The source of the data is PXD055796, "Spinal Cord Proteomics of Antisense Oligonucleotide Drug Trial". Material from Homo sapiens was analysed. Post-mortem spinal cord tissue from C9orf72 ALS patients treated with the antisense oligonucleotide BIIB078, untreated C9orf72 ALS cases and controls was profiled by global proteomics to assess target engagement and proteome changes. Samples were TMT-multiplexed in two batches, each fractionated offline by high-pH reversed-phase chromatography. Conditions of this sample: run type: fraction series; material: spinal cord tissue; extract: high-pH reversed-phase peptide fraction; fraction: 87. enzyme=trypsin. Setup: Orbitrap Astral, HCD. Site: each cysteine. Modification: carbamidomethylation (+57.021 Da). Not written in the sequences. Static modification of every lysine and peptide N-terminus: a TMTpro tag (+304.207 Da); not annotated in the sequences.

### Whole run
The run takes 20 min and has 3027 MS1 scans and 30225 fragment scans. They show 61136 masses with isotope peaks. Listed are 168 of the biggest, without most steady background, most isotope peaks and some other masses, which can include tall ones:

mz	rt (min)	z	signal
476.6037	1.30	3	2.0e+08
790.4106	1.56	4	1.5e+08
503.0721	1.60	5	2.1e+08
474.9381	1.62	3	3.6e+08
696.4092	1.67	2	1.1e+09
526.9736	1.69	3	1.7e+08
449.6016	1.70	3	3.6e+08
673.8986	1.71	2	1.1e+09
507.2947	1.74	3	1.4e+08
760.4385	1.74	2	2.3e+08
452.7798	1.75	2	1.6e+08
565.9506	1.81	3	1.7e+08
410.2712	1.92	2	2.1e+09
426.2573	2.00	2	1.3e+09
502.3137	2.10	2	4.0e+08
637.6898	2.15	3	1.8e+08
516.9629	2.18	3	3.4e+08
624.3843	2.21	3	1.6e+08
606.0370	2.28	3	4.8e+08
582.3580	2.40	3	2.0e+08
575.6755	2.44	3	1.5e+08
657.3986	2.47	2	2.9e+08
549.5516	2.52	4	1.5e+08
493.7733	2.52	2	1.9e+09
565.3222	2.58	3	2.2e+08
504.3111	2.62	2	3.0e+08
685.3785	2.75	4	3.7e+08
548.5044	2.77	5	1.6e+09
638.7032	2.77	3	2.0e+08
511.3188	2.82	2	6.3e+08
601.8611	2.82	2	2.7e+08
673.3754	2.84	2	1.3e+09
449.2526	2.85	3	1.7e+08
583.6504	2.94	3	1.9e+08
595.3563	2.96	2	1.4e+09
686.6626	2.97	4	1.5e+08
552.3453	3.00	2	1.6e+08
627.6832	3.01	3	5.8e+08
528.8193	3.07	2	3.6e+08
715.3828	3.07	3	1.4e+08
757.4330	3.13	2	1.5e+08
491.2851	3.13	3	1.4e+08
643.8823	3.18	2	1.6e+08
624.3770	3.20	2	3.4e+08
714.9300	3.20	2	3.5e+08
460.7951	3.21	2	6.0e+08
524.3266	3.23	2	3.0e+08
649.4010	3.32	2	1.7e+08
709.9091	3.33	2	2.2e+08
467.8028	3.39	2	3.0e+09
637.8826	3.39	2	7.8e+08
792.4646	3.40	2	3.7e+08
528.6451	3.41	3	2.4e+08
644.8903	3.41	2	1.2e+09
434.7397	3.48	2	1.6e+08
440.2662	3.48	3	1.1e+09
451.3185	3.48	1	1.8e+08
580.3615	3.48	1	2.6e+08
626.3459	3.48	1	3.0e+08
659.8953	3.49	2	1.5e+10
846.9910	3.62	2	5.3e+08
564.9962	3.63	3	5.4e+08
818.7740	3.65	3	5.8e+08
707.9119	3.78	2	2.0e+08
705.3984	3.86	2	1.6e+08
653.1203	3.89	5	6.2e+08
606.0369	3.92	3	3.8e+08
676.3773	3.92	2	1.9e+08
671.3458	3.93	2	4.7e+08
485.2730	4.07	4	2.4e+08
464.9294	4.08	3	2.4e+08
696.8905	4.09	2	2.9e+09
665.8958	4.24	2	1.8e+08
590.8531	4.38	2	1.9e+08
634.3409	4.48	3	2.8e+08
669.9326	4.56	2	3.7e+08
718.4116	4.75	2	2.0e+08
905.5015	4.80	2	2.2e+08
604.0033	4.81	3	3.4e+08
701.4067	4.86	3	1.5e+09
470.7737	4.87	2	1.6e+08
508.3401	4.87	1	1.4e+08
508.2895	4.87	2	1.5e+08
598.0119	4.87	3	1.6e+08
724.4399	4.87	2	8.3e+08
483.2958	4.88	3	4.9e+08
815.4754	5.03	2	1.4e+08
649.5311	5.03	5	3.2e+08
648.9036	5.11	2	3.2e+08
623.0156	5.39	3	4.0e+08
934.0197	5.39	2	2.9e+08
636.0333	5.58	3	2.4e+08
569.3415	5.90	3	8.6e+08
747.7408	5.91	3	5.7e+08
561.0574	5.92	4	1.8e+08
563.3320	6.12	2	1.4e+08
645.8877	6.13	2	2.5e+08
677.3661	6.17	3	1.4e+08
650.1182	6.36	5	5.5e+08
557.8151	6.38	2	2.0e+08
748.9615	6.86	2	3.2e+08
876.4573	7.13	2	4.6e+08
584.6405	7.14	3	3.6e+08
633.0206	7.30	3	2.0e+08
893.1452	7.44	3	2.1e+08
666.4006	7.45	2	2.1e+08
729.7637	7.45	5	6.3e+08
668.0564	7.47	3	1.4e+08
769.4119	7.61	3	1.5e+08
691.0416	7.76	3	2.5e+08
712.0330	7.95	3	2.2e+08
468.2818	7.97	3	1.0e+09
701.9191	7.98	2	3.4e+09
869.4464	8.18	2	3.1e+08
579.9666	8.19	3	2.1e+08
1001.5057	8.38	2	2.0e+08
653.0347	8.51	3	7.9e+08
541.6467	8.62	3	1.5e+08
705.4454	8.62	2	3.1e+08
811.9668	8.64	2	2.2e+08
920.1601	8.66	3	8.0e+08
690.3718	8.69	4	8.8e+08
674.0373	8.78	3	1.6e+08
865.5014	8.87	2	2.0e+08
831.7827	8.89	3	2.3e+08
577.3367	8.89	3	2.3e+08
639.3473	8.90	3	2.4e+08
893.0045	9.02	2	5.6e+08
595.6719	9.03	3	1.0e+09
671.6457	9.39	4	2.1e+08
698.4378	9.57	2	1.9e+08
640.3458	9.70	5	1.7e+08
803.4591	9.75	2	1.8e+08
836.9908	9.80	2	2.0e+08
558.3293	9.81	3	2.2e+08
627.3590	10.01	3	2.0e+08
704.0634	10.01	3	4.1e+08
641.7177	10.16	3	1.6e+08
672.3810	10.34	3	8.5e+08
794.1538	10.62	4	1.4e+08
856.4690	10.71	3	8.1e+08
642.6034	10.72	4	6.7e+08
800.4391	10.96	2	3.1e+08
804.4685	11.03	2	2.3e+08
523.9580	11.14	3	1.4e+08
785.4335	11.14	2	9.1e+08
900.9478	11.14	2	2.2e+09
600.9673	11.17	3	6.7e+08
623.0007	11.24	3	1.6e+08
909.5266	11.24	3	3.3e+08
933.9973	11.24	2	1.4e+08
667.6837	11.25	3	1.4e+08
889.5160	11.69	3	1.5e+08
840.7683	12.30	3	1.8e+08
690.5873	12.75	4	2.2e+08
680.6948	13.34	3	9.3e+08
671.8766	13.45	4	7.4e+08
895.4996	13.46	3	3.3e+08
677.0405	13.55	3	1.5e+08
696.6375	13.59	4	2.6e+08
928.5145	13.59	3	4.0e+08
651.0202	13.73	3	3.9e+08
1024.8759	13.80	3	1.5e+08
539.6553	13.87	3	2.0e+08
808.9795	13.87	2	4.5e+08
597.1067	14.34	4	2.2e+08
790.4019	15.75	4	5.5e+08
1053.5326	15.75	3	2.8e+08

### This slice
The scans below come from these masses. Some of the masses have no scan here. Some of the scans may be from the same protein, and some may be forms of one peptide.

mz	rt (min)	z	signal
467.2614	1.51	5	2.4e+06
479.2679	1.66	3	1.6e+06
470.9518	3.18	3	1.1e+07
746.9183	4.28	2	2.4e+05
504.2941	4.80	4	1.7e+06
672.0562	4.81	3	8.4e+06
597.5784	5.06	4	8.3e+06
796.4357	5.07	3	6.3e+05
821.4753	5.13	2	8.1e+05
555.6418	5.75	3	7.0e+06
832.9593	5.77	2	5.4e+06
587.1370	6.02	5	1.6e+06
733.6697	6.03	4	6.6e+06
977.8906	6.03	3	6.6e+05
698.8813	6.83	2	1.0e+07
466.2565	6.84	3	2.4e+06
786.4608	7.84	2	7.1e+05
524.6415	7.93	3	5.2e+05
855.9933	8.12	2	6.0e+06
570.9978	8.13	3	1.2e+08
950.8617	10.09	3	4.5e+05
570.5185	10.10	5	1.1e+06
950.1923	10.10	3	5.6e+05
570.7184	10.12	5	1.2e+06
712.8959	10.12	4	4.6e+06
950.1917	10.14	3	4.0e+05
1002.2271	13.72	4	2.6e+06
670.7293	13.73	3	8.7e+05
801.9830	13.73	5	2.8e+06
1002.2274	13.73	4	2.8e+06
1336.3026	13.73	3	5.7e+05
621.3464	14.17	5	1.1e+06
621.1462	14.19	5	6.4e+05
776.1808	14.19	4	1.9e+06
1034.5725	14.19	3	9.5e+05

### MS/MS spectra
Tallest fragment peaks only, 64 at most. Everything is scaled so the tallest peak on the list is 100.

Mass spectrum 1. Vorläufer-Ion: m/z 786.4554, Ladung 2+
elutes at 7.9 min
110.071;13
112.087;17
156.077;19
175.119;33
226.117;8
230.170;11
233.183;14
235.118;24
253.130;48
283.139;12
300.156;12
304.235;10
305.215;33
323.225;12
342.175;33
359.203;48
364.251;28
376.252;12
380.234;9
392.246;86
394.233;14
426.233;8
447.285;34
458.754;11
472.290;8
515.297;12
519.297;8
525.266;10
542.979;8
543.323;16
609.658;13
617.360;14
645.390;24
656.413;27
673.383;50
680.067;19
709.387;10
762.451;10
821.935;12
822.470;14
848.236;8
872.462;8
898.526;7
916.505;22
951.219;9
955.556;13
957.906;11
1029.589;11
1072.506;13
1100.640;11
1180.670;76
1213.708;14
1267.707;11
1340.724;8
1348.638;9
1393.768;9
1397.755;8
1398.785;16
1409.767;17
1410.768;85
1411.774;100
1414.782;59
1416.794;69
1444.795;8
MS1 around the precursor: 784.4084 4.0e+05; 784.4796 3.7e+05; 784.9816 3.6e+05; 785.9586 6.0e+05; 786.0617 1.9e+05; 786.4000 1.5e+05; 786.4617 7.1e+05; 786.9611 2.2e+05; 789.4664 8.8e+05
Peptide call: SPQGLELALPSR 99%
Peak identities: 175.12 is y1; 359.20 is y3; 472.29 is y4; 543.32 is y5; 656.41 is y6; 898.53 is y8; 955.56 is y9; 1180.67 is y11; 392.25 is b1; 617.36 is b3; 916.51 is b6; 1029.59 is b7; 1100.64 is b8; 1213.71 is b9; 342.18 is y3-NH3; 364.25 is a1; 283.14 is int. PQG; 300.16 is int. GLE; 525.27 is int. PQGLE; 112.09 is Imm-R-NH3; 305.22 is cleaved tag

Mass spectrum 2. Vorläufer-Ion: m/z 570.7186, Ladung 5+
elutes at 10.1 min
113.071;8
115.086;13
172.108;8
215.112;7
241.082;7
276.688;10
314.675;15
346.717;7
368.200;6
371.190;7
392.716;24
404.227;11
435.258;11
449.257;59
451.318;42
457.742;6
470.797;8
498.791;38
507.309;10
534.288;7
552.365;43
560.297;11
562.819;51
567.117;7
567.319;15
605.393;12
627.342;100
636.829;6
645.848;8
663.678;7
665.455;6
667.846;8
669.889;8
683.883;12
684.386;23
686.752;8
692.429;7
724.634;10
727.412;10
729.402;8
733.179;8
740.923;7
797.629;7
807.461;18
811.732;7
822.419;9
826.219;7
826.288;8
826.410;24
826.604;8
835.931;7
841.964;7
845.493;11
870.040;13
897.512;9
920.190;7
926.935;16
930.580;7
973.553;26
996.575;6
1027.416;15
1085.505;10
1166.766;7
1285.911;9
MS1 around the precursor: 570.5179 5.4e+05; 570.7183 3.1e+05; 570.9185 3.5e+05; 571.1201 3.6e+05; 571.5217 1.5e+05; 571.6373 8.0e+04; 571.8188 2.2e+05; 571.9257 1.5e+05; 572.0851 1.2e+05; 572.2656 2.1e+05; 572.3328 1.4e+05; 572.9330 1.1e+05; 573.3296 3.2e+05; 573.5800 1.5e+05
Peptide call: EGHVGLVQELLGRGSSVDSATK as its M+2 isotope 80%; alternatively EGHVGLVQ(deam)ELLGRGSSVDSATK as its M+1 isotope 10%
Either deamidation, or the instrument picked a heavier isotope.
Peak identities, assuming the first: 451.32 is y1; 552.37 is y2; 276.69 is y2++; 314.68 is b3++; 392.72 is b5++; 897.51 is b6; 449.26 is b6++; 996.58 is b7; 498.79 is b7++; 562.82 is b8++; 627.34 is b9++; 683.88 is b10++; 605.39 is y3-H2O; 692.43 is y4-H2O; 346.72 is y4-H2O++; 404.23 is y5-H2O++; 371.19 is int. QEL; 684.39 is b10++ iso1

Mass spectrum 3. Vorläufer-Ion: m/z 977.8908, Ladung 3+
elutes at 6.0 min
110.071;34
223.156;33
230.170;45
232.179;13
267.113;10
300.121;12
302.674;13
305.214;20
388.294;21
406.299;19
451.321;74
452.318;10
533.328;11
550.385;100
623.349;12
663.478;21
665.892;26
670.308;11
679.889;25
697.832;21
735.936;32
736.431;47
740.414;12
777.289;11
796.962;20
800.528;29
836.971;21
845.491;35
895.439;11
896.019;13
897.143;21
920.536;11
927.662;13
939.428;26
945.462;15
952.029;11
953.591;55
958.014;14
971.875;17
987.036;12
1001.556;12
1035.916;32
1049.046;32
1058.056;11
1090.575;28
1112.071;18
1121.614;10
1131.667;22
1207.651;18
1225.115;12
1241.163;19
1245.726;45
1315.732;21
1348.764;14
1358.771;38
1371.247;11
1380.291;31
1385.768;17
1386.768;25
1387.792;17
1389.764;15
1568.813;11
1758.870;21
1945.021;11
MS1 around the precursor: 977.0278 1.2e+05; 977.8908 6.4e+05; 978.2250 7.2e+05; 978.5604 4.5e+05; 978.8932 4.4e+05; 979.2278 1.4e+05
Peptide call: TKDEYLINSQTTEHIVK 99%
Peak identities: 451.32 is y1; 550.39 is y2; 663.48 is y3; 800.53 is y4; 1131.67 is y7; 953.59 is b3; 623.35 is b5++; 1358.77 is b6; 679.89 is b6++; 736.43 is b7++; 836.97 is b9++; 1241.16 is b16++; 1058.06 is b13-NH3++; 971.88 is parent-H2O+++; 110.07 is Imm-H; 305.21 is cleaved tag

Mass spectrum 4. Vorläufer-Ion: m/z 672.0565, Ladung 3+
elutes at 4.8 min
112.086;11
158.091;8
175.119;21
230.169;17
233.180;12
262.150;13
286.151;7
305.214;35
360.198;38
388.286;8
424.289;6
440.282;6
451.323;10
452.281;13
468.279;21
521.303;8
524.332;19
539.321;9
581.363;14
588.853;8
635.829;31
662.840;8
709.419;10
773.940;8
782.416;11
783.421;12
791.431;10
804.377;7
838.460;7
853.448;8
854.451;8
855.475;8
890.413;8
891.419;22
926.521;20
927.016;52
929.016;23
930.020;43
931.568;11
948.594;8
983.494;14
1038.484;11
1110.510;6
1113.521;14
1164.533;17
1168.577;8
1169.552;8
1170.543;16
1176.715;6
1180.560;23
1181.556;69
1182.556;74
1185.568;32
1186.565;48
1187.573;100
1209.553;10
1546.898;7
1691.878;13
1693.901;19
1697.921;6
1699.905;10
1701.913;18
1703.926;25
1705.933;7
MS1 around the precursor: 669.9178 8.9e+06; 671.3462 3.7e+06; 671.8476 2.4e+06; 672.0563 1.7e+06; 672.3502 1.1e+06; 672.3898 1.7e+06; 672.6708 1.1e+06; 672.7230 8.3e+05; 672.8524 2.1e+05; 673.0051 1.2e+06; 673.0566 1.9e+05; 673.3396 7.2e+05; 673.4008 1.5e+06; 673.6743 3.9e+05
Peptide call: YLQEEVNINRK 90%
Peak identities: 451.32 is y1; 948.59 is y5; 524.33 is y6++; 1176.72 is y7; 588.85 is y7++; 1546.90 is y10; 773.94 is y10++; 468.28 is b1; 581.36 is b2; 709.42 is b3; 838.46 is b4; 782.42 is b10++; 931.57 is y5-NH3; 440.28 is a1; 112.09 is Imm-R-NH3; 305.21 is cleaved tag

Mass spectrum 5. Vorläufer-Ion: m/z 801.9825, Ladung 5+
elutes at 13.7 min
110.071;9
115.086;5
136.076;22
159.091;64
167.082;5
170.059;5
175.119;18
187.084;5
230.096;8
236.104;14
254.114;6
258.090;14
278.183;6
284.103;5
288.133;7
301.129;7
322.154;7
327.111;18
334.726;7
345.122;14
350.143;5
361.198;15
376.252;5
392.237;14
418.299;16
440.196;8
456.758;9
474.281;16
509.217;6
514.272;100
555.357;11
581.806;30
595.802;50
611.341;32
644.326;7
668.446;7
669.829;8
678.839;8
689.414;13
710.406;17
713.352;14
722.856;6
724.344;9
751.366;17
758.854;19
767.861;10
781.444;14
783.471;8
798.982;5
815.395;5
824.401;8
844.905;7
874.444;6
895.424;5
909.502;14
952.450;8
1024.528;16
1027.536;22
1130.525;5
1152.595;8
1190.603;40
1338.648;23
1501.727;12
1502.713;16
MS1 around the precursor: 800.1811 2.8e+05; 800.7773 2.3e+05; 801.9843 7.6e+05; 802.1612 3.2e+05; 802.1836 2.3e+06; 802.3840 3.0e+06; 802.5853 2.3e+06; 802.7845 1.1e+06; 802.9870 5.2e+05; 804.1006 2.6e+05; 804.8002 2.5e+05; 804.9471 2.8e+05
Peptide call: LHLDEDYPCSLVGNWNTWYGEQDQAVHLWR 99%
Peak identities: 175.12 is y1; 361.20 is y2; 474.28 is y3; 611.34 is y4; 710.41 is y5; 781.44 is y6; 909.50 is y7; 1024.53 is y8; 1152.60 is y9; 1338.65 is y11; 669.83 is y11++; 1501.73 is y12; 751.37 is y12++; 1130.53 is y18++; 418.30 is b1; 555.36 is b2; 278.18 is b2++; 668.45 is b3; 334.73 is b3++; 783.47 is b4; 392.24 is b4++; 456.76 is b5++; 1027.54 is b6; 514.27 is b6++; 1190.60 is b7; 595.80 is b7++; 644.33 is b8++; 724.34 is b9++; 767.86 is b10++; 824.40 is b11++; 758.85 is b10-H2O++; 815.40 is b11-H2O++; 230.10 is int. PC-CO; 258.09 is int. PC; 288.13 is int. TW; 301.13 is int. NW; 327.11 is int. PCS-H2O; 345.12 is int. PCS; 110.07 is Imm-H; 136.08 is Imm-Y; 159.09 is Imm-W

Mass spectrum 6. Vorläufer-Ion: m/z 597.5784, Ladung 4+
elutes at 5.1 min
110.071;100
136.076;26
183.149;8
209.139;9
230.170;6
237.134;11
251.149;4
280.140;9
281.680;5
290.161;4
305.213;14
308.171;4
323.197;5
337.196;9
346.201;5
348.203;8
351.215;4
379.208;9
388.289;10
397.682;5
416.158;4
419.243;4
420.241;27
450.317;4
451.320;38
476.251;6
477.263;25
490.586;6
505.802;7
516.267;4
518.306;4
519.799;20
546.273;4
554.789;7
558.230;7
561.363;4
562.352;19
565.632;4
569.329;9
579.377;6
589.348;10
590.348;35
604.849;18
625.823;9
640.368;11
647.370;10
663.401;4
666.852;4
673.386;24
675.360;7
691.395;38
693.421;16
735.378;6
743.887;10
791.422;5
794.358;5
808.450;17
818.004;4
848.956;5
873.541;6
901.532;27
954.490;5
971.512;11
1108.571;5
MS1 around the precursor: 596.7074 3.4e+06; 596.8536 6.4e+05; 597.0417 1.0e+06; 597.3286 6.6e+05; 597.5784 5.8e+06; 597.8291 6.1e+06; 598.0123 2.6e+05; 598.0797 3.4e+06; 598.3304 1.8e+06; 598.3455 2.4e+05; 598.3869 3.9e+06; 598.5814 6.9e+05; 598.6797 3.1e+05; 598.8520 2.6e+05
Peptide call: N(deam)GLTPLHVAAHYDNQK 99%
Peak identities: 451.32 is y1; 579.38 is y2; 693.42 is y3; 808.45 is y4; 971.51 is y5; 1108.57 is y6; 554.79 is y6++; 625.82 is y8++; 675.36 is y9++; 743.89 is y10++; 848.96 is y12++; 420.24 is b1; 477.26 is b2; 590.35 is b3; 691.40 is b4; 901.53 is b6; 519.80 is b7++; 569.33 is b8++; 604.85 is b9++; 640.37 is b10++; 565.63 is b13+++; 281.68 is y2-NH3++; 791.42 is y4-NH3; 954.49 is y5-NH3; 546.27 is y6-NH3++; 666.85 is y9-NH3++; 735.38 is y10-NH3++; 673.39 is b4-H2O; 562.35 is a3; 663.40 is a4; 873.54 is a6; 209.14 is int. HV-CO; 237.13 is int. HV; 251.15 is int. LH; 280.14 is int. AAH; 308.17 is int. HVA; 348.20 is int. PLH; 379.21 is int. HVAA; 416.16 is int. HYD; 518.31 is int. PLHVA; 589.35 is int. PLHVAA; 110.07 is Imm-H; 136.08 is Imm-Y; 305.21 is cleaved tag

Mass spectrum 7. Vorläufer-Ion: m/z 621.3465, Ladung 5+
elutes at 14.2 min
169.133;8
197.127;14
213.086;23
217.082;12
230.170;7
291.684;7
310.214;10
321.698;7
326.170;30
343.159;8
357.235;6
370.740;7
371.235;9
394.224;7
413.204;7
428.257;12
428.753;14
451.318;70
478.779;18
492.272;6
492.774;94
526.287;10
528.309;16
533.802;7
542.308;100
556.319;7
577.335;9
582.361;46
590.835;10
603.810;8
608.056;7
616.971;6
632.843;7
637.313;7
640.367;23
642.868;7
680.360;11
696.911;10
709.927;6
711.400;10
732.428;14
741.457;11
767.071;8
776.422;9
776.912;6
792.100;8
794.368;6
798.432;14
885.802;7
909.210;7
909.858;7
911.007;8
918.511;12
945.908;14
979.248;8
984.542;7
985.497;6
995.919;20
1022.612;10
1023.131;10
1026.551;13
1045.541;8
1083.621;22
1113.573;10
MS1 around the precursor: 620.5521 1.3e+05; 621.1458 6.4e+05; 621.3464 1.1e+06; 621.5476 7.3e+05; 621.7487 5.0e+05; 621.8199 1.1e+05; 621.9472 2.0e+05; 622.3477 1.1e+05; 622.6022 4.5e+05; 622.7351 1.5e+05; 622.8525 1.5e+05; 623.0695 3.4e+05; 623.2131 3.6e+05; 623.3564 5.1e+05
Peptide call: SHLVNEVPVLASPDLLSEVSEMK as its M+1 isotope 99%
Peak identities: 451.32 is y1; 582.36 is y2; 291.68 is y2++; 711.40 is y3; 798.43 is y4; 1026.55 is y6; 1113.57 is y7; 776.42 is y11++; 321.70 is b3++; 741.46 is b4; 371.24 is b4++; 428.26 is b5++; 984.54 is b6; 492.77 is b6++; 1083.62 is b7; 542.31 is b7++; 590.84 is b8++; 640.37 is b9++; 696.91 is b10++; 732.43 is b11++; 169.13 is int. VP-CO; 197.13 is int. VP; 213.09 is int. PD; 217.08 is int. SE; 310.21 is int. PVL; 326.17 is int. EVP; 343.16 is int. VNE; 413.20 is int. SPDL; 526.29 is int. PDLLS

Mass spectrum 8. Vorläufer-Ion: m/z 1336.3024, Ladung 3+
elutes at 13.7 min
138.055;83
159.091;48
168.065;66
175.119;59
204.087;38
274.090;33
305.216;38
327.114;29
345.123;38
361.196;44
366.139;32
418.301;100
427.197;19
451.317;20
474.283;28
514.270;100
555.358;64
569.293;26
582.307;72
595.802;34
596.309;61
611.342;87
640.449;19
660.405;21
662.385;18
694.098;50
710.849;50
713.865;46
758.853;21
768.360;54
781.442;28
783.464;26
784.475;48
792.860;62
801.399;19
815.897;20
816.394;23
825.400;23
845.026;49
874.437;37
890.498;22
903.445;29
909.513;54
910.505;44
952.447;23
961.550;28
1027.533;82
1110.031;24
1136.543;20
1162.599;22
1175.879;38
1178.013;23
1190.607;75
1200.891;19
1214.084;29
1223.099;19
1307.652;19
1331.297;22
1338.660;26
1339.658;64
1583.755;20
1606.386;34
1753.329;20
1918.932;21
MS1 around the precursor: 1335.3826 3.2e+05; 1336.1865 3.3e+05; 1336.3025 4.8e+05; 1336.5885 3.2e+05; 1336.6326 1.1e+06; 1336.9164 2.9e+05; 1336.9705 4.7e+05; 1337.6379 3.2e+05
Peptide call: LHLDEDYPCSLVGNWNTWYGEQDQAVHLWR as its M+1 isotope 85%; alternatively other 15%
Peak identities: 175.12 is y1; 361.20 is y2; 474.28 is y3; 611.34 is y4; 781.44 is y6; 909.51 is y7; 1338.66 is y11; 418.30 is b1; 555.36 is b2; 783.46 is b4; 1027.53 is b6; 514.27 is b6++; 1190.61 is b7; 595.80 is b7++; 758.85 is b10-H2O++; 640.45 is a3; 1162.60 is a7; 327.11 is int. PCS-H2O; 345.12 is int. PCS; 159.09 is Imm-W; 305.22 is cleaved tag; 596.31 is b7++ iso1; 1339.66 is y11 iso1

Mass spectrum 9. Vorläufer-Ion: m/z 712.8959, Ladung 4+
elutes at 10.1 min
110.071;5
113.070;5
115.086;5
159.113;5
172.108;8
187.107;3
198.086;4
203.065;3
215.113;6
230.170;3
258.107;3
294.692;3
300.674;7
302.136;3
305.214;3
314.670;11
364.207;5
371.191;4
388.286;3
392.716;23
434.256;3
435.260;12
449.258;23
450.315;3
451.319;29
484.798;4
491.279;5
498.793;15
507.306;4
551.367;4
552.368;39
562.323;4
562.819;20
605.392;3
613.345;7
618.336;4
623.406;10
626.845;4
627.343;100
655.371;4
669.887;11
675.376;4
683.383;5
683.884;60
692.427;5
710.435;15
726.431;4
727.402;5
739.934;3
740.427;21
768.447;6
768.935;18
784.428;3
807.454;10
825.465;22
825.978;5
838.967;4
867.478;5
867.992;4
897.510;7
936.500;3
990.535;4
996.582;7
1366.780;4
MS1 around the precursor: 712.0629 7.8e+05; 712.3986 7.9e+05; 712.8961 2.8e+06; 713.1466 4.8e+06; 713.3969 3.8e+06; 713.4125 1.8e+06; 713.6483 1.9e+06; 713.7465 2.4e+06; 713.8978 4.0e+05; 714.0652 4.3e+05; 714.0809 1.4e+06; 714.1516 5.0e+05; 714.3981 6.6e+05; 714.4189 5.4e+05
Peptide call: EGHVGLVQELLGR(cit)GSSVDSATK 90%
Peak identities: 451.32 is y1; 552.37 is y2; 623.41 is y3; 710.44 is y4; 825.47 is y5; 618.34 is y15+++; 434.26 is b1; 491.28 is b2; 314.67 is b3++; 727.40 is b4; 364.21 is b4++; 784.43 is b5; 392.72 is b5++; 897.51 is b6; 449.26 is b6++; 996.58 is b7; 498.79 is b7++; 562.82 is b8++; 627.34 is b9++; 1366.78 is b10; 683.88 is b10++; 740.43 is b11++; 768.94 is b12++; 613.35 is b15+++; 675.38 is b17+++; 605.39 is y3-H2O; 692.43 is y4-H2O; 807.45 is y5-H2O; 838.97 is b13-NH3++; 867.48 is b14-NH3++; 159.11 is int. SV-CO; 187.11 is int. SV; 203.07 is int. DS; 215.11 is int. GR(cit); 258.11 is int. QE; 302.14 is int. SVD; 371.19 is int. QEL; 110.07 is Imm-H; 305.21 is cleaved tag

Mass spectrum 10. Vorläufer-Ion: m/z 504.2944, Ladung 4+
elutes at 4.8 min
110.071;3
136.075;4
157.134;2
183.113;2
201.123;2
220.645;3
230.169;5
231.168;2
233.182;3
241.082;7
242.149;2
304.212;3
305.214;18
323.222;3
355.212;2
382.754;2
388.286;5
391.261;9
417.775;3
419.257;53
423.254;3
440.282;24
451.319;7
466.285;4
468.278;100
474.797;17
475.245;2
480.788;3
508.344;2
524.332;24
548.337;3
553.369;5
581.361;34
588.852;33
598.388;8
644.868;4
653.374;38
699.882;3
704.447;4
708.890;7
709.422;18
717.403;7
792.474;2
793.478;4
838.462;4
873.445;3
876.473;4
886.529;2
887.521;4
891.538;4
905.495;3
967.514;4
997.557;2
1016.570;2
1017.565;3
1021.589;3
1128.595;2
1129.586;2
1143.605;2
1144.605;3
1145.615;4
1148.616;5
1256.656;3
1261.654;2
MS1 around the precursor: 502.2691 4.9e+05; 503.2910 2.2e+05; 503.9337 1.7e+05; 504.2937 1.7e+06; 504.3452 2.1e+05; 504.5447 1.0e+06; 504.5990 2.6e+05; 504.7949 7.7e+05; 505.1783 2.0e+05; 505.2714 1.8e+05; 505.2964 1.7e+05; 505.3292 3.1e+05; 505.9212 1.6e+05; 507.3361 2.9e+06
Same neutral mass as scan 4, at another charge and at about the same time. The peaks in common include scan 4's b1, b2, b3, b4, y1, y6++ and y7++.
Peptide call: YLQEEVNINRK 99%
Peak identities: 451.32 is y1; 304.21 is y2++; 417.78 is y4++; 474.80 is y5++; 524.33 is y6++; 588.85 is y7++; 653.37 is y8++; 717.40 is y9++; 468.28 is b1; 581.36 is b2; 709.42 is b3; 838.46 is b4; 466.29 is y5-NH3++; 644.87 is y8-NH3++; 708.89 is y9-NH3++; 440.28 is a1; 553.37 is a2; 242.15 is int. LQ; 136.08 is Imm-Y; 305.21 is cleaved tag

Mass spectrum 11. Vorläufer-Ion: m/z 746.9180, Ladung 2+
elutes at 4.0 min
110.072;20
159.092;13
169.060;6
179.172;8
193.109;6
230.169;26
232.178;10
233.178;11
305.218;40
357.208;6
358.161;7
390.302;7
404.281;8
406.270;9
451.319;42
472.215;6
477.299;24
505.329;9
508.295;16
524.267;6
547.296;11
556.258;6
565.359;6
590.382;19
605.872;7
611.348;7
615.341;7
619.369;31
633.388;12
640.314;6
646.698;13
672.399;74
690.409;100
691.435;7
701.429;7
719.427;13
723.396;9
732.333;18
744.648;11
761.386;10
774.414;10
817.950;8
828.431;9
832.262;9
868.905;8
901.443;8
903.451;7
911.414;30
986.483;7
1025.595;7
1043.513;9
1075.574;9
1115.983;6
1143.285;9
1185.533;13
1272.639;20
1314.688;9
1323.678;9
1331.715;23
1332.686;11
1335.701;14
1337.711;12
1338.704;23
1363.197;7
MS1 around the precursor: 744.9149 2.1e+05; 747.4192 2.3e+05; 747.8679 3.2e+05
Peptide call: TALEYCK 90%
Peak identities: 451.32 is y1; 611.35 is y2; 774.41 is y3; 903.45 is y4; 477.30 is b2; 590.38 is b3; 719.43 is b4; 691.44 is a4

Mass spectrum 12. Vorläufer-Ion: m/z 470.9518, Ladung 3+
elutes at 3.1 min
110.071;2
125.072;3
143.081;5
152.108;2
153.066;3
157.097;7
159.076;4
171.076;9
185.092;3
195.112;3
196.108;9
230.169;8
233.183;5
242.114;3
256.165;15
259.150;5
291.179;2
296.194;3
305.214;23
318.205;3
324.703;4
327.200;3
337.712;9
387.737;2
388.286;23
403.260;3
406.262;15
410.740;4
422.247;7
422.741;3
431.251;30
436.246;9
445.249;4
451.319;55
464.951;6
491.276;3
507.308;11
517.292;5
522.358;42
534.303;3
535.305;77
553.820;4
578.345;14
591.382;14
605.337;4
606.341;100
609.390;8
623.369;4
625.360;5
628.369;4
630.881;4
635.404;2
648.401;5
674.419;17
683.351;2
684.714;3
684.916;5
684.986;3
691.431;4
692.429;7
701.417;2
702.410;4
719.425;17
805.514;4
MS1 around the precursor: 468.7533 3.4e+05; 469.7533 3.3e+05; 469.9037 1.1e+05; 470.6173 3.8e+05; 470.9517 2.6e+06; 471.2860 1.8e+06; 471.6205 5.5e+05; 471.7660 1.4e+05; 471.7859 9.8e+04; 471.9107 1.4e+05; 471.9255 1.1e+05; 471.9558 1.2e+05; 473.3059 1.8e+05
Peptide call: EATLGSPK 70%; alternatively ETALGSPK 15%; alternatively other 15%
The peaks leave doubt about the order of one residue pair.
Peak identities, assuming the first: 451.32 is y1; 635.40 is y3; 318.21 is y3++; 692.43 is y4; 805.51 is y5; 403.26 is y5++; 606.34 is b3; 719.43 is b4; 674.42 is y4-H2O; 337.71 is y4-H2O++; 701.42 is b4-H2O; 406.26 is a1; 578.35 is a3; 691.43 is a4; 464.95 is parent-H2O+++; 242.11 is int. GSP; 305.21 is cleaved tag

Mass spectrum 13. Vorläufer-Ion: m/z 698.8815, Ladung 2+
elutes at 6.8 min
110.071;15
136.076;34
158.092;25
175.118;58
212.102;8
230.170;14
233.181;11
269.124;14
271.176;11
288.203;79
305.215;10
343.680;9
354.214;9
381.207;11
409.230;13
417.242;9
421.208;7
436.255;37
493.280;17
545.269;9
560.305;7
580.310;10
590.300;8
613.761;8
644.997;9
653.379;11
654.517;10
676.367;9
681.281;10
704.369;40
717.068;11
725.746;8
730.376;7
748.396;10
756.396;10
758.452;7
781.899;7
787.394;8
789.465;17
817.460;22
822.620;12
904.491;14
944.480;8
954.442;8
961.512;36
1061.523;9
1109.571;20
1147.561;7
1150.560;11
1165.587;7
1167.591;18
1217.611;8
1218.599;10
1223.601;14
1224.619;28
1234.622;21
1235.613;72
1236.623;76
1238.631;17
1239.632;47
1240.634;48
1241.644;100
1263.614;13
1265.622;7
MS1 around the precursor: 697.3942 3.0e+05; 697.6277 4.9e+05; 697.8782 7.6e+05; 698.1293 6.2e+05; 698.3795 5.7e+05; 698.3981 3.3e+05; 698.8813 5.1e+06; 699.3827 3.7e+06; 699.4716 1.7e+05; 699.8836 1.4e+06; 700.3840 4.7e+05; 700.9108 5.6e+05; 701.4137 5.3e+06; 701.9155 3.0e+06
Peptide call: MGPNIYELR 99%
Peak identities: 175.12 is y1; 288.20 is y2; 417.24 is y3; 580.31 is y4; 904.49 is y7; 961.51 is y8; 436.26 is b1; 493.28 is b2; 704.37 is b4; 817.46 is b5; 1109.57 is b7; 158.09 is y1-NH3; 271.18 is y2-NH3; 676.37 is y5-NH3; 944.48 is y8-NH3; 789.47 is a5; 269.12 is int. GPN; 730.38 is int. PNIYEL; 136.08 is Imm-Y; 305.22 is cleaved tag

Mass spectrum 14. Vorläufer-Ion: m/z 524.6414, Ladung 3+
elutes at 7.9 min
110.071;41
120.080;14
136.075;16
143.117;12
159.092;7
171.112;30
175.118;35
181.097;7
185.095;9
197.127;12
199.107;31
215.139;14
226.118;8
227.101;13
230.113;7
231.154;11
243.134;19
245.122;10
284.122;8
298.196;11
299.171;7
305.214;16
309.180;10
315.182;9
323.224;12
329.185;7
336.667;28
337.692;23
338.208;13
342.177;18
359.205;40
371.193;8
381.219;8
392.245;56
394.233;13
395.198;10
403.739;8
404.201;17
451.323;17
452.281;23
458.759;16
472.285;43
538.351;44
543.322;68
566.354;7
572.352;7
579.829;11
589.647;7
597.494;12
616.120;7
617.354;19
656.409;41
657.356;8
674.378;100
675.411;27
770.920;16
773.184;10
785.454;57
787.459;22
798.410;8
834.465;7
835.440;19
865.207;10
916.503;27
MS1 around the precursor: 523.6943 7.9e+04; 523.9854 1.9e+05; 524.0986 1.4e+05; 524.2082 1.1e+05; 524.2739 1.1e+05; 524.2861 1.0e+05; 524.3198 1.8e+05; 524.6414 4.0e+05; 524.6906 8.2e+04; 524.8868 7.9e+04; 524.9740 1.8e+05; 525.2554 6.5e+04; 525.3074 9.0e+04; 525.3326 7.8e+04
The same neutral mass as scan 1, at another charge and at about the same time. Recurring here: scan 1's b1, b3, b6, y1, y3, y4, y5 and y6.
Peptide call: SPQGLELALPSR 99%
Peak identities: 175.12 is y1; 359.21 is y3; 472.29 is y4; 543.32 is y5; 656.41 is y6; 785.45 is y7; 392.25 is b1; 617.35 is b3; 674.38 is b4; 787.46 is b5; 916.50 is b6; 245.12 is y2-NH3; 342.18 is y3-NH3; 657.36 is b4-NH3; 143.12 is int. GL-CO; 171.11 is int. GL; 215.14 is int. LE-CO; 226.12 is int. PQ; 243.13 is int. LE; 299.17 is int. QGL; 305.21 is cleaved tag

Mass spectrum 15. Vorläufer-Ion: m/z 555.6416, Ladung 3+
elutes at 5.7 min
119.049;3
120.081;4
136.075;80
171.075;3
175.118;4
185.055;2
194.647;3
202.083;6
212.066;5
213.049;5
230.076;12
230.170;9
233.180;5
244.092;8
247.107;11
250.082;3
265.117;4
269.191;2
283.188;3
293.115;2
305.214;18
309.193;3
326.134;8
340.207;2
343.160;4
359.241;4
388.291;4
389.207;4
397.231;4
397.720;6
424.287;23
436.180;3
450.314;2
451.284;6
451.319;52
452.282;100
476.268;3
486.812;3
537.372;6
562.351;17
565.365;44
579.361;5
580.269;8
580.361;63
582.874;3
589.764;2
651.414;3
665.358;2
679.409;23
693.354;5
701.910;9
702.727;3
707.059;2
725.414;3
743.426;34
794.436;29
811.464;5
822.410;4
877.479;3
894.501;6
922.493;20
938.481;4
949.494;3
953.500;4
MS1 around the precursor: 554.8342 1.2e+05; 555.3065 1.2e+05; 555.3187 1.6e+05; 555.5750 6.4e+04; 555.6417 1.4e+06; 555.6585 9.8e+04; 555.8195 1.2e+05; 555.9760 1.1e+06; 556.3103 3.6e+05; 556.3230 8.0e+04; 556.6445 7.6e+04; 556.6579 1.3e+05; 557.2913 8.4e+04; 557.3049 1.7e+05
Peptide call: FINDQYEK 99%
Peak identities: 451.32 is y1; 580.36 is y2; 743.43 is y3; 452.28 is b1; 565.37 is b2; 679.41 is b3; 794.44 is b4; 922.49 is b5; 562.35 is y2-H2O; 725.41 is y3-H2O; 424.29 is a1; 537.37 is a2; 651.41 is a3; 894.50 is a5; 202.08 is int. ND-CO; 230.08 is int. ND; 244.09 is int. DQ; 265.12 is int. YE-CO; 293.12 is int. YE; 343.16 is int. IND; 120.08 is Imm-F; 136.08 is Imm-Y; 305.21 is cleaved tag

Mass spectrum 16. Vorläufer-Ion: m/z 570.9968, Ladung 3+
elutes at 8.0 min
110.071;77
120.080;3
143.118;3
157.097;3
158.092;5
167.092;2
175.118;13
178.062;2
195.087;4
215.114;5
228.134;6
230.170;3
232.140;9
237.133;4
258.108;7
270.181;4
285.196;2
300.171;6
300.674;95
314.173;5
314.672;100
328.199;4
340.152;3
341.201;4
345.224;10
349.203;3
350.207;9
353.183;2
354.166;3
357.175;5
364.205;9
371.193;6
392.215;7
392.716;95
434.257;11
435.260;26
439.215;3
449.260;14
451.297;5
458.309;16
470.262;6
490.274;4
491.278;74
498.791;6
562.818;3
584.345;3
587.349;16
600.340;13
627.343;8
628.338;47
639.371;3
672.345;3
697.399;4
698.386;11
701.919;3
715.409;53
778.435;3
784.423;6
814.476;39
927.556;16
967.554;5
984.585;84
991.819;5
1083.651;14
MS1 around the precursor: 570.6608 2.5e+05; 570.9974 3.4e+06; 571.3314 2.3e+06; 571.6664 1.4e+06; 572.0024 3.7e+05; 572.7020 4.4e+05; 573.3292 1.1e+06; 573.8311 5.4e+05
Relative to scan 9, the neutral mass is about 1137.59 Da lighter. Shared peaks include scan 9's b3++, b4++, b5, b5++, b6++, b7++, b8++ and b9++.
Peptide call: EGHVGLVQELLGR 99%
Peak identities: 175.12 is y1; 232.14 is y2; 345.22 is y3; 458.31 is y4; 587.35 is y5; 715.41 is y6; 814.48 is y7; 927.56 is y8; 984.59 is y9; 1083.65 is y10; 639.37 is y12++; 434.26 is b1; 491.28 is b2; 628.34 is b3; 314.67 is b3++; 364.21 is b4++; 784.42 is b5; 392.72 is b5++; 449.26 is b6++; 498.79 is b7++; 562.82 is b8++; 627.34 is b9++; 158.09 is y1-NH3; 215.11 is y2-NH3; 328.20 is y3-NH3; 697.40 is y6-H2O; 698.39 is y6-NH3; 349.20 is y6-H2O++; 967.55 is y9-NH3; 600.34 is a3; 157.10 is int. VG; 167.09 is int. GH-CO; 195.09 is int. GH; 228.13 is int. VQ; 237.13 is int. HV; 258.11 is int. QE; 270.18 is int. VGL; 353.18 is int. QEL-H2O; 357.18 is int. VQE; 371.19 is int. QEL; 470.26 is int. LVQE; 110.07 is Imm-H

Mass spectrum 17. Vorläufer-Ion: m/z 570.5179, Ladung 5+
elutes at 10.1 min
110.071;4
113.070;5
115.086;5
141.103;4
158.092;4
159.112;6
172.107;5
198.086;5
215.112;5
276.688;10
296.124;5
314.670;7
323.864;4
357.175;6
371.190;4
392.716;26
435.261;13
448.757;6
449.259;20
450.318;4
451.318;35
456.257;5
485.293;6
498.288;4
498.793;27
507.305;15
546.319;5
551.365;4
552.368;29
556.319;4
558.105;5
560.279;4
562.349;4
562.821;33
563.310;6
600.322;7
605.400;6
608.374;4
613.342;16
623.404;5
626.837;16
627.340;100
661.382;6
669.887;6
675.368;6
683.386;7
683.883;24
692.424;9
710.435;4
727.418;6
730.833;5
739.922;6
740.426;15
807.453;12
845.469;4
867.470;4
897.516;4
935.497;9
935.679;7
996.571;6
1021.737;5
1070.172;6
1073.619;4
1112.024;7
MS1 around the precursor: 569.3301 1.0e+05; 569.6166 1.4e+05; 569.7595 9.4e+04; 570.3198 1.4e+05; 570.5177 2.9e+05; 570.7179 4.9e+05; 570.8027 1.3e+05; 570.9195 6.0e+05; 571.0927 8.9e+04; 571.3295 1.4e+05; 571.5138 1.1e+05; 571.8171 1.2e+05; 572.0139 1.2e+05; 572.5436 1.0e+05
The same neutral mass as scan 9, in a different charge state and at about the same time. Recurring here: that scan's b10++, b11++, b15+++, b17+++, y1, y2, y3 and y4.
Peptide call: EGHVGLVQELLGR(cit)GSSVDSATK 90%
Peak identities: 451.32 is y1; 552.37 is y2; 276.69 is y2++; 623.40 is y3; 710.44 is y4; 314.67 is b3++; 392.72 is b5++; 897.52 is b6; 449.26 is b6++; 996.57 is b7; 498.79 is b7++; 562.82 is b8++; 627.34 is b9++; 683.88 is b10++; 740.43 is b11++; 613.34 is b15+++; 675.37 is b17+++; 605.40 is y3-H2O; 692.42 is y4-H2O; 807.45 is y5-H2O; 867.47 is b14-NH3++; 215.11 is int. GR(cit); 357.18 is int. VQE; 371.19 is int. QEL; 110.07 is Imm-H

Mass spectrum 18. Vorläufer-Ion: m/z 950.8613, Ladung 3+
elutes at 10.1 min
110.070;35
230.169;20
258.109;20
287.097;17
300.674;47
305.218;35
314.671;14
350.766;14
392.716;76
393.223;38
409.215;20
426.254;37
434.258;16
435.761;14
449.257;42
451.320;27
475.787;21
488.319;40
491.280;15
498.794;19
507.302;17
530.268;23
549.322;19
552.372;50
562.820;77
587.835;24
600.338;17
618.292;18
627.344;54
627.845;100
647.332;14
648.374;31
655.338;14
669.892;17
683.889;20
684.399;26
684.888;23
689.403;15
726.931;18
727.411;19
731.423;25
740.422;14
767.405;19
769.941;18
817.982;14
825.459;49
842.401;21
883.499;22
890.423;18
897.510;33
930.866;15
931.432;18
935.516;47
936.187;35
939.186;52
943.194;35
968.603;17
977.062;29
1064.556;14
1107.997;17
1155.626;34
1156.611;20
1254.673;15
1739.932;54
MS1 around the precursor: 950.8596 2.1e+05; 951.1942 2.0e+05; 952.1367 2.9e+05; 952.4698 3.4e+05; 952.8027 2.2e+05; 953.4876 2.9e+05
Peptide call: EGHVGLVQELLGRGSSVDSATK as its M+3 isotope 80%; alternatively EGHVGLVQ(deam)ELLGRGSSVDSATK as its M+2 isotope 10%
Either deamidation, or the instrument picked a heavier isotope.
Peak identities, assuming the first: 451.32 is y1; 552.37 is y2; 825.46 is y5; 1155.63 is y9; 434.26 is b1; 491.28 is b2; 314.67 is b3++; 727.41 is b4; 392.72 is b5++; 897.51 is b6; 449.26 is b6++; 498.79 is b7++; 562.82 is b8++; 627.34 is b9++; 683.89 is b10++; 740.42 is b11++; 731.42 is b11-H2O++; 600.34 is a3; 110.07 is Imm-H; 627.85 is b9++ iso1

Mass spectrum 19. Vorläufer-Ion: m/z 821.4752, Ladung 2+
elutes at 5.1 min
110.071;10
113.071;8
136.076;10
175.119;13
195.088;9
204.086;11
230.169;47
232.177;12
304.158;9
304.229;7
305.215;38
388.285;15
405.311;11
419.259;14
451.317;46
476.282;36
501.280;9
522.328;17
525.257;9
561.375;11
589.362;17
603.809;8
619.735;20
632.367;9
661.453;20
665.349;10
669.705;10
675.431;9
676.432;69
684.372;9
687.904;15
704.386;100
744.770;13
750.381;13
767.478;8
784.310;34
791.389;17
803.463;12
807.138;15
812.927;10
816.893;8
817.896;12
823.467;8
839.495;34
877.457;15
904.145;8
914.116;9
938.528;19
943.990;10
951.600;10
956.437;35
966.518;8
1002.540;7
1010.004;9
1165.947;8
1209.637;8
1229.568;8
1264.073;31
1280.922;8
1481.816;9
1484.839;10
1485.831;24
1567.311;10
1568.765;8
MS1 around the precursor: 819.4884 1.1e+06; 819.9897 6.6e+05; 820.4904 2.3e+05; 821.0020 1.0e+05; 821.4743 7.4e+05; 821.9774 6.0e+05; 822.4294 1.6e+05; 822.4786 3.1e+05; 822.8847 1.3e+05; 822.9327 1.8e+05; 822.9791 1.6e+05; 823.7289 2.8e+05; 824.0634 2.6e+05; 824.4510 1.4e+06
Peptide call: NGIDVYPQK 99%
Peak identities: 451.32 is y1; 676.43 is y3; 839.50 is y4; 419.26 is b1; 476.28 is b2; 589.36 is b3; 704.39 is b4; 803.46 is b5; 966.52 is b6; 561.38 is a3; 938.53 is a6; 136.08 is Imm-Y; 305.22 is cleaved tag

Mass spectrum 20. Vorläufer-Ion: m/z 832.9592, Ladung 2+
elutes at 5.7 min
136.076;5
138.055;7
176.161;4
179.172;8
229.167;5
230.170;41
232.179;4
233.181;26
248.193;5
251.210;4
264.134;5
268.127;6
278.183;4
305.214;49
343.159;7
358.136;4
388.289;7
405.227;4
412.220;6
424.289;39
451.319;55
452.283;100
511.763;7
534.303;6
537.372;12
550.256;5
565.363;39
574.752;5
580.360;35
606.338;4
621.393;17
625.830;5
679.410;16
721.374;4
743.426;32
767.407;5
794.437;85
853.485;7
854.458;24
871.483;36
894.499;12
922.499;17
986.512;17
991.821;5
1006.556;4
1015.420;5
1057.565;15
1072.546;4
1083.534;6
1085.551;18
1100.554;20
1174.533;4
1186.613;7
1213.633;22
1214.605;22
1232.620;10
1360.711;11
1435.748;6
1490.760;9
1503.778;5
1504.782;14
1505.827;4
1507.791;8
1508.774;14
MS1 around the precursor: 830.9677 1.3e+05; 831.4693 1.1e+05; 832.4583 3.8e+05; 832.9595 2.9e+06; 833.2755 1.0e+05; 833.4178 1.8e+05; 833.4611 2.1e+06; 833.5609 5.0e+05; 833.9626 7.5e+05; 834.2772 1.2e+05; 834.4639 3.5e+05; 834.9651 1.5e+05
Same neutral mass as scan 15, at another charge and at about the same time. Shared peaks include that scan's b1, b2, b3, b4, b5, y1, y2 and y3.
Peptide call: FINDQYEK 99%
Peak identities: 451.32 is y1; 580.36 is y2; 743.43 is y3; 871.48 is y4; 986.51 is y5; 1100.55 is y6; 1213.63 is y7; 452.28 is b1; 565.36 is b2; 679.41 is b3; 794.44 is b4; 922.50 is b5; 1085.55 is b6; 1214.61 is b7; 854.46 is y4-NH3; 1083.53 is y6-NH3; 424.29 is a1; 537.37 is a2; 894.50 is a5; 1057.57 is a6; 1186.61 is a7; 343.16 is int. IND; 358.14 is int. NDQ; 136.08 is Imm-Y; 305.21 is cleaved tag

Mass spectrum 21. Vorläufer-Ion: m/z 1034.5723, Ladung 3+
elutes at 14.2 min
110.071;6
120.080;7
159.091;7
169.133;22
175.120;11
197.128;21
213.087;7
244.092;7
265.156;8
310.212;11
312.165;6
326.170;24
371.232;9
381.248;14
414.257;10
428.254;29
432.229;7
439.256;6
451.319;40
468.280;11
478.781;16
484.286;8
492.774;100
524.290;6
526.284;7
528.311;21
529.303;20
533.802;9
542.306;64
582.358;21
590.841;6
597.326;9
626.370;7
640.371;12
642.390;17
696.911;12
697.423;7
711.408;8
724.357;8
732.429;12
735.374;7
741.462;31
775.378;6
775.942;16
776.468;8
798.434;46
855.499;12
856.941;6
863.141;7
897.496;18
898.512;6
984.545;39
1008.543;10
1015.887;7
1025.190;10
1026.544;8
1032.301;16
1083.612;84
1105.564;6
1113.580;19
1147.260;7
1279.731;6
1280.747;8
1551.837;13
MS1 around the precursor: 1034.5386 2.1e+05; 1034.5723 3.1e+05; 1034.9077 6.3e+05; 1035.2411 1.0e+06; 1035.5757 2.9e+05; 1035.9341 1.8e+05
Peptide call: SHLVNEVPVLASPDLLSEVSEMK 99%
Peak identities: 451.32 is y1; 582.36 is y2; 711.41 is y3; 798.43 is y4; 897.50 is y5; 1026.54 is y6; 1113.58 is y7; 1551.84 is y11; 529.30 is b2; 265.16 is b2++; 642.39 is b3; 741.46 is b4; 371.23 is b4++; 855.50 is b5; 428.25 is b5++; 984.55 is b6; 492.77 is b6++; 1083.61 is b7; 542.31 is b7++; 590.84 is b8++; 1279.73 is b9; 640.37 is b9++; 696.91 is b10++; 732.43 is b11++; 775.94 is b12++; 1008.54 is y6-H2O; 533.80 is b7-NH3++; 169.13 is int. VP-CO; 197.13 is int. VP; 213.09 is int. PD; 244.09 is int. NE; 310.21 is int. PVL; 326.17 is int. EVP; 381.25 is int. PVLA; 439.26 is int. PDLL; 468.28 is int. PVLAS; 526.28 is int. PDLLS; 110.07 is Imm-H

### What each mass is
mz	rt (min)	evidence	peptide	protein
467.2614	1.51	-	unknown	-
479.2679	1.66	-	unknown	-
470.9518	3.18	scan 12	EATLGSPK (uncertain)	ANK2, if the peptide is right
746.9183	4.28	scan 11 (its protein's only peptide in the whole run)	TALEYCK	TCF25 (rests on one peptide)
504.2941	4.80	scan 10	YLQEEVNINRK	SEPTIN9
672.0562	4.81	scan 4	YLQEEVNINRK	SEPTIN9
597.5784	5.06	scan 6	N(deam)GLTPLHVAAHYDNQK	ANK2
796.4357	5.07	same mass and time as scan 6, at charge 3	N(deam)GLTPLHVAAHYDNQK	ANK2
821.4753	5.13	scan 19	NGIDVYPQK	SEPTIN9
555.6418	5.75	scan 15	FINDQYEK	SEPTIN9
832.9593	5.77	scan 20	FINDQYEK	SEPTIN9
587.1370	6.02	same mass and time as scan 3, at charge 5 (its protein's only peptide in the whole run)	TKDEYLINSQTTEHIVK	IARS2 (rests on one peptide)
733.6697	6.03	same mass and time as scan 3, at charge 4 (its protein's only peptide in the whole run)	TKDEYLINSQTTEHIVK	IARS2 (rests on one peptide)
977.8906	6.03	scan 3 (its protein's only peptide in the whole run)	TKDEYLINSQTTEHIVK	IARS2 (rests on one peptide)
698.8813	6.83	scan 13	MGPNIYELR	NIPSNAP1
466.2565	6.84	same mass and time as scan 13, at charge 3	MGPNIYELR	NIPSNAP1
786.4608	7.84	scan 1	SPQGLELALPSR	ANK2
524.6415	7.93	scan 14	SPQGLELALPSR	ANK2
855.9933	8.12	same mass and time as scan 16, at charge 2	EGHVGLVQELLGR	ANK2
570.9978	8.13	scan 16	EGHVGLVQELLGR	ANK2
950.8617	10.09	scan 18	EGHVGLVQELLGRGSSVDSATK as its M+3 isotope (uncertain)	ANK2
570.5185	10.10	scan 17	EGHVGLVQELLGR(cit)GSSVDSATK	ANK2
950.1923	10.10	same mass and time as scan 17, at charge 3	EGHVGLVQELLGR(cit)GSSVDSATK	ANK2
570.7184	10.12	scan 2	EGHVGLVQELLGRGSSVDSATK as its M+2 isotope (uncertain)	ANK2
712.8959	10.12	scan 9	EGHVGLVQELLGR(cit)GSSVDSATK	ANK2
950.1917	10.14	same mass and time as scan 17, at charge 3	EGHVGLVQELLGR(cit)GSSVDSATK	ANK2
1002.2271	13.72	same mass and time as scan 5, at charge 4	LHLDEDYPCSLVGNWNTWYGEQDQAVHLWR	NIPSNAP1
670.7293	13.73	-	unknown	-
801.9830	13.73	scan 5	LHLDEDYPCSLVGNWNTWYGEQDQAVHLWR	NIPSNAP1
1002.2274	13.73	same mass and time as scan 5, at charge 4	LHLDEDYPCSLVGNWNTWYGEQDQAVHLWR	NIPSNAP1
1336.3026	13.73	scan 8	LHLDEDYPCSLVGNWNTWYGEQDQAVHLWR as its M+1 isotope	NIPSNAP1
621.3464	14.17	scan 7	SHLVNEVPVLASPDLLSEVSEMK as its M+1 isotope	ANK2
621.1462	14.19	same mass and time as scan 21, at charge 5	SHLVNEVPVLASPDLLSEVSEMK	ANK2
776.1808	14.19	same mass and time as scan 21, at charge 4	SHLVNEVPVLASPDLLSEVSEMK	ANK2
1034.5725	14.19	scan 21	SHLVNEVPVLASPDLLSEVSEMK	ANK2

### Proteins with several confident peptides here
- Scans 1, 2, 6, 7, 9, 14, 16, 17, 18 and 21: 5 peptides of Ankyrin-2 (ANK2, Q01484). These scans cover residues 74-95, 595-610, 1489-1511 and 2405-2416 of its 3957 residues. Scan 12 may belong here too.
- Scans 4, 10, 15, 19 and 20: 3 peptides of Septin-9 (SEPTIN9, Q9UHD8). These scans cover residues 382-400 and 468-476 of its 586 residues.
- Scans 5, 8 and 13: 2 peptides of Protein NipSnap homolog 1 (NIPSNAP1, Q9BPW8). These scans cover residues 98-127 and 180-188 of its 284 residues.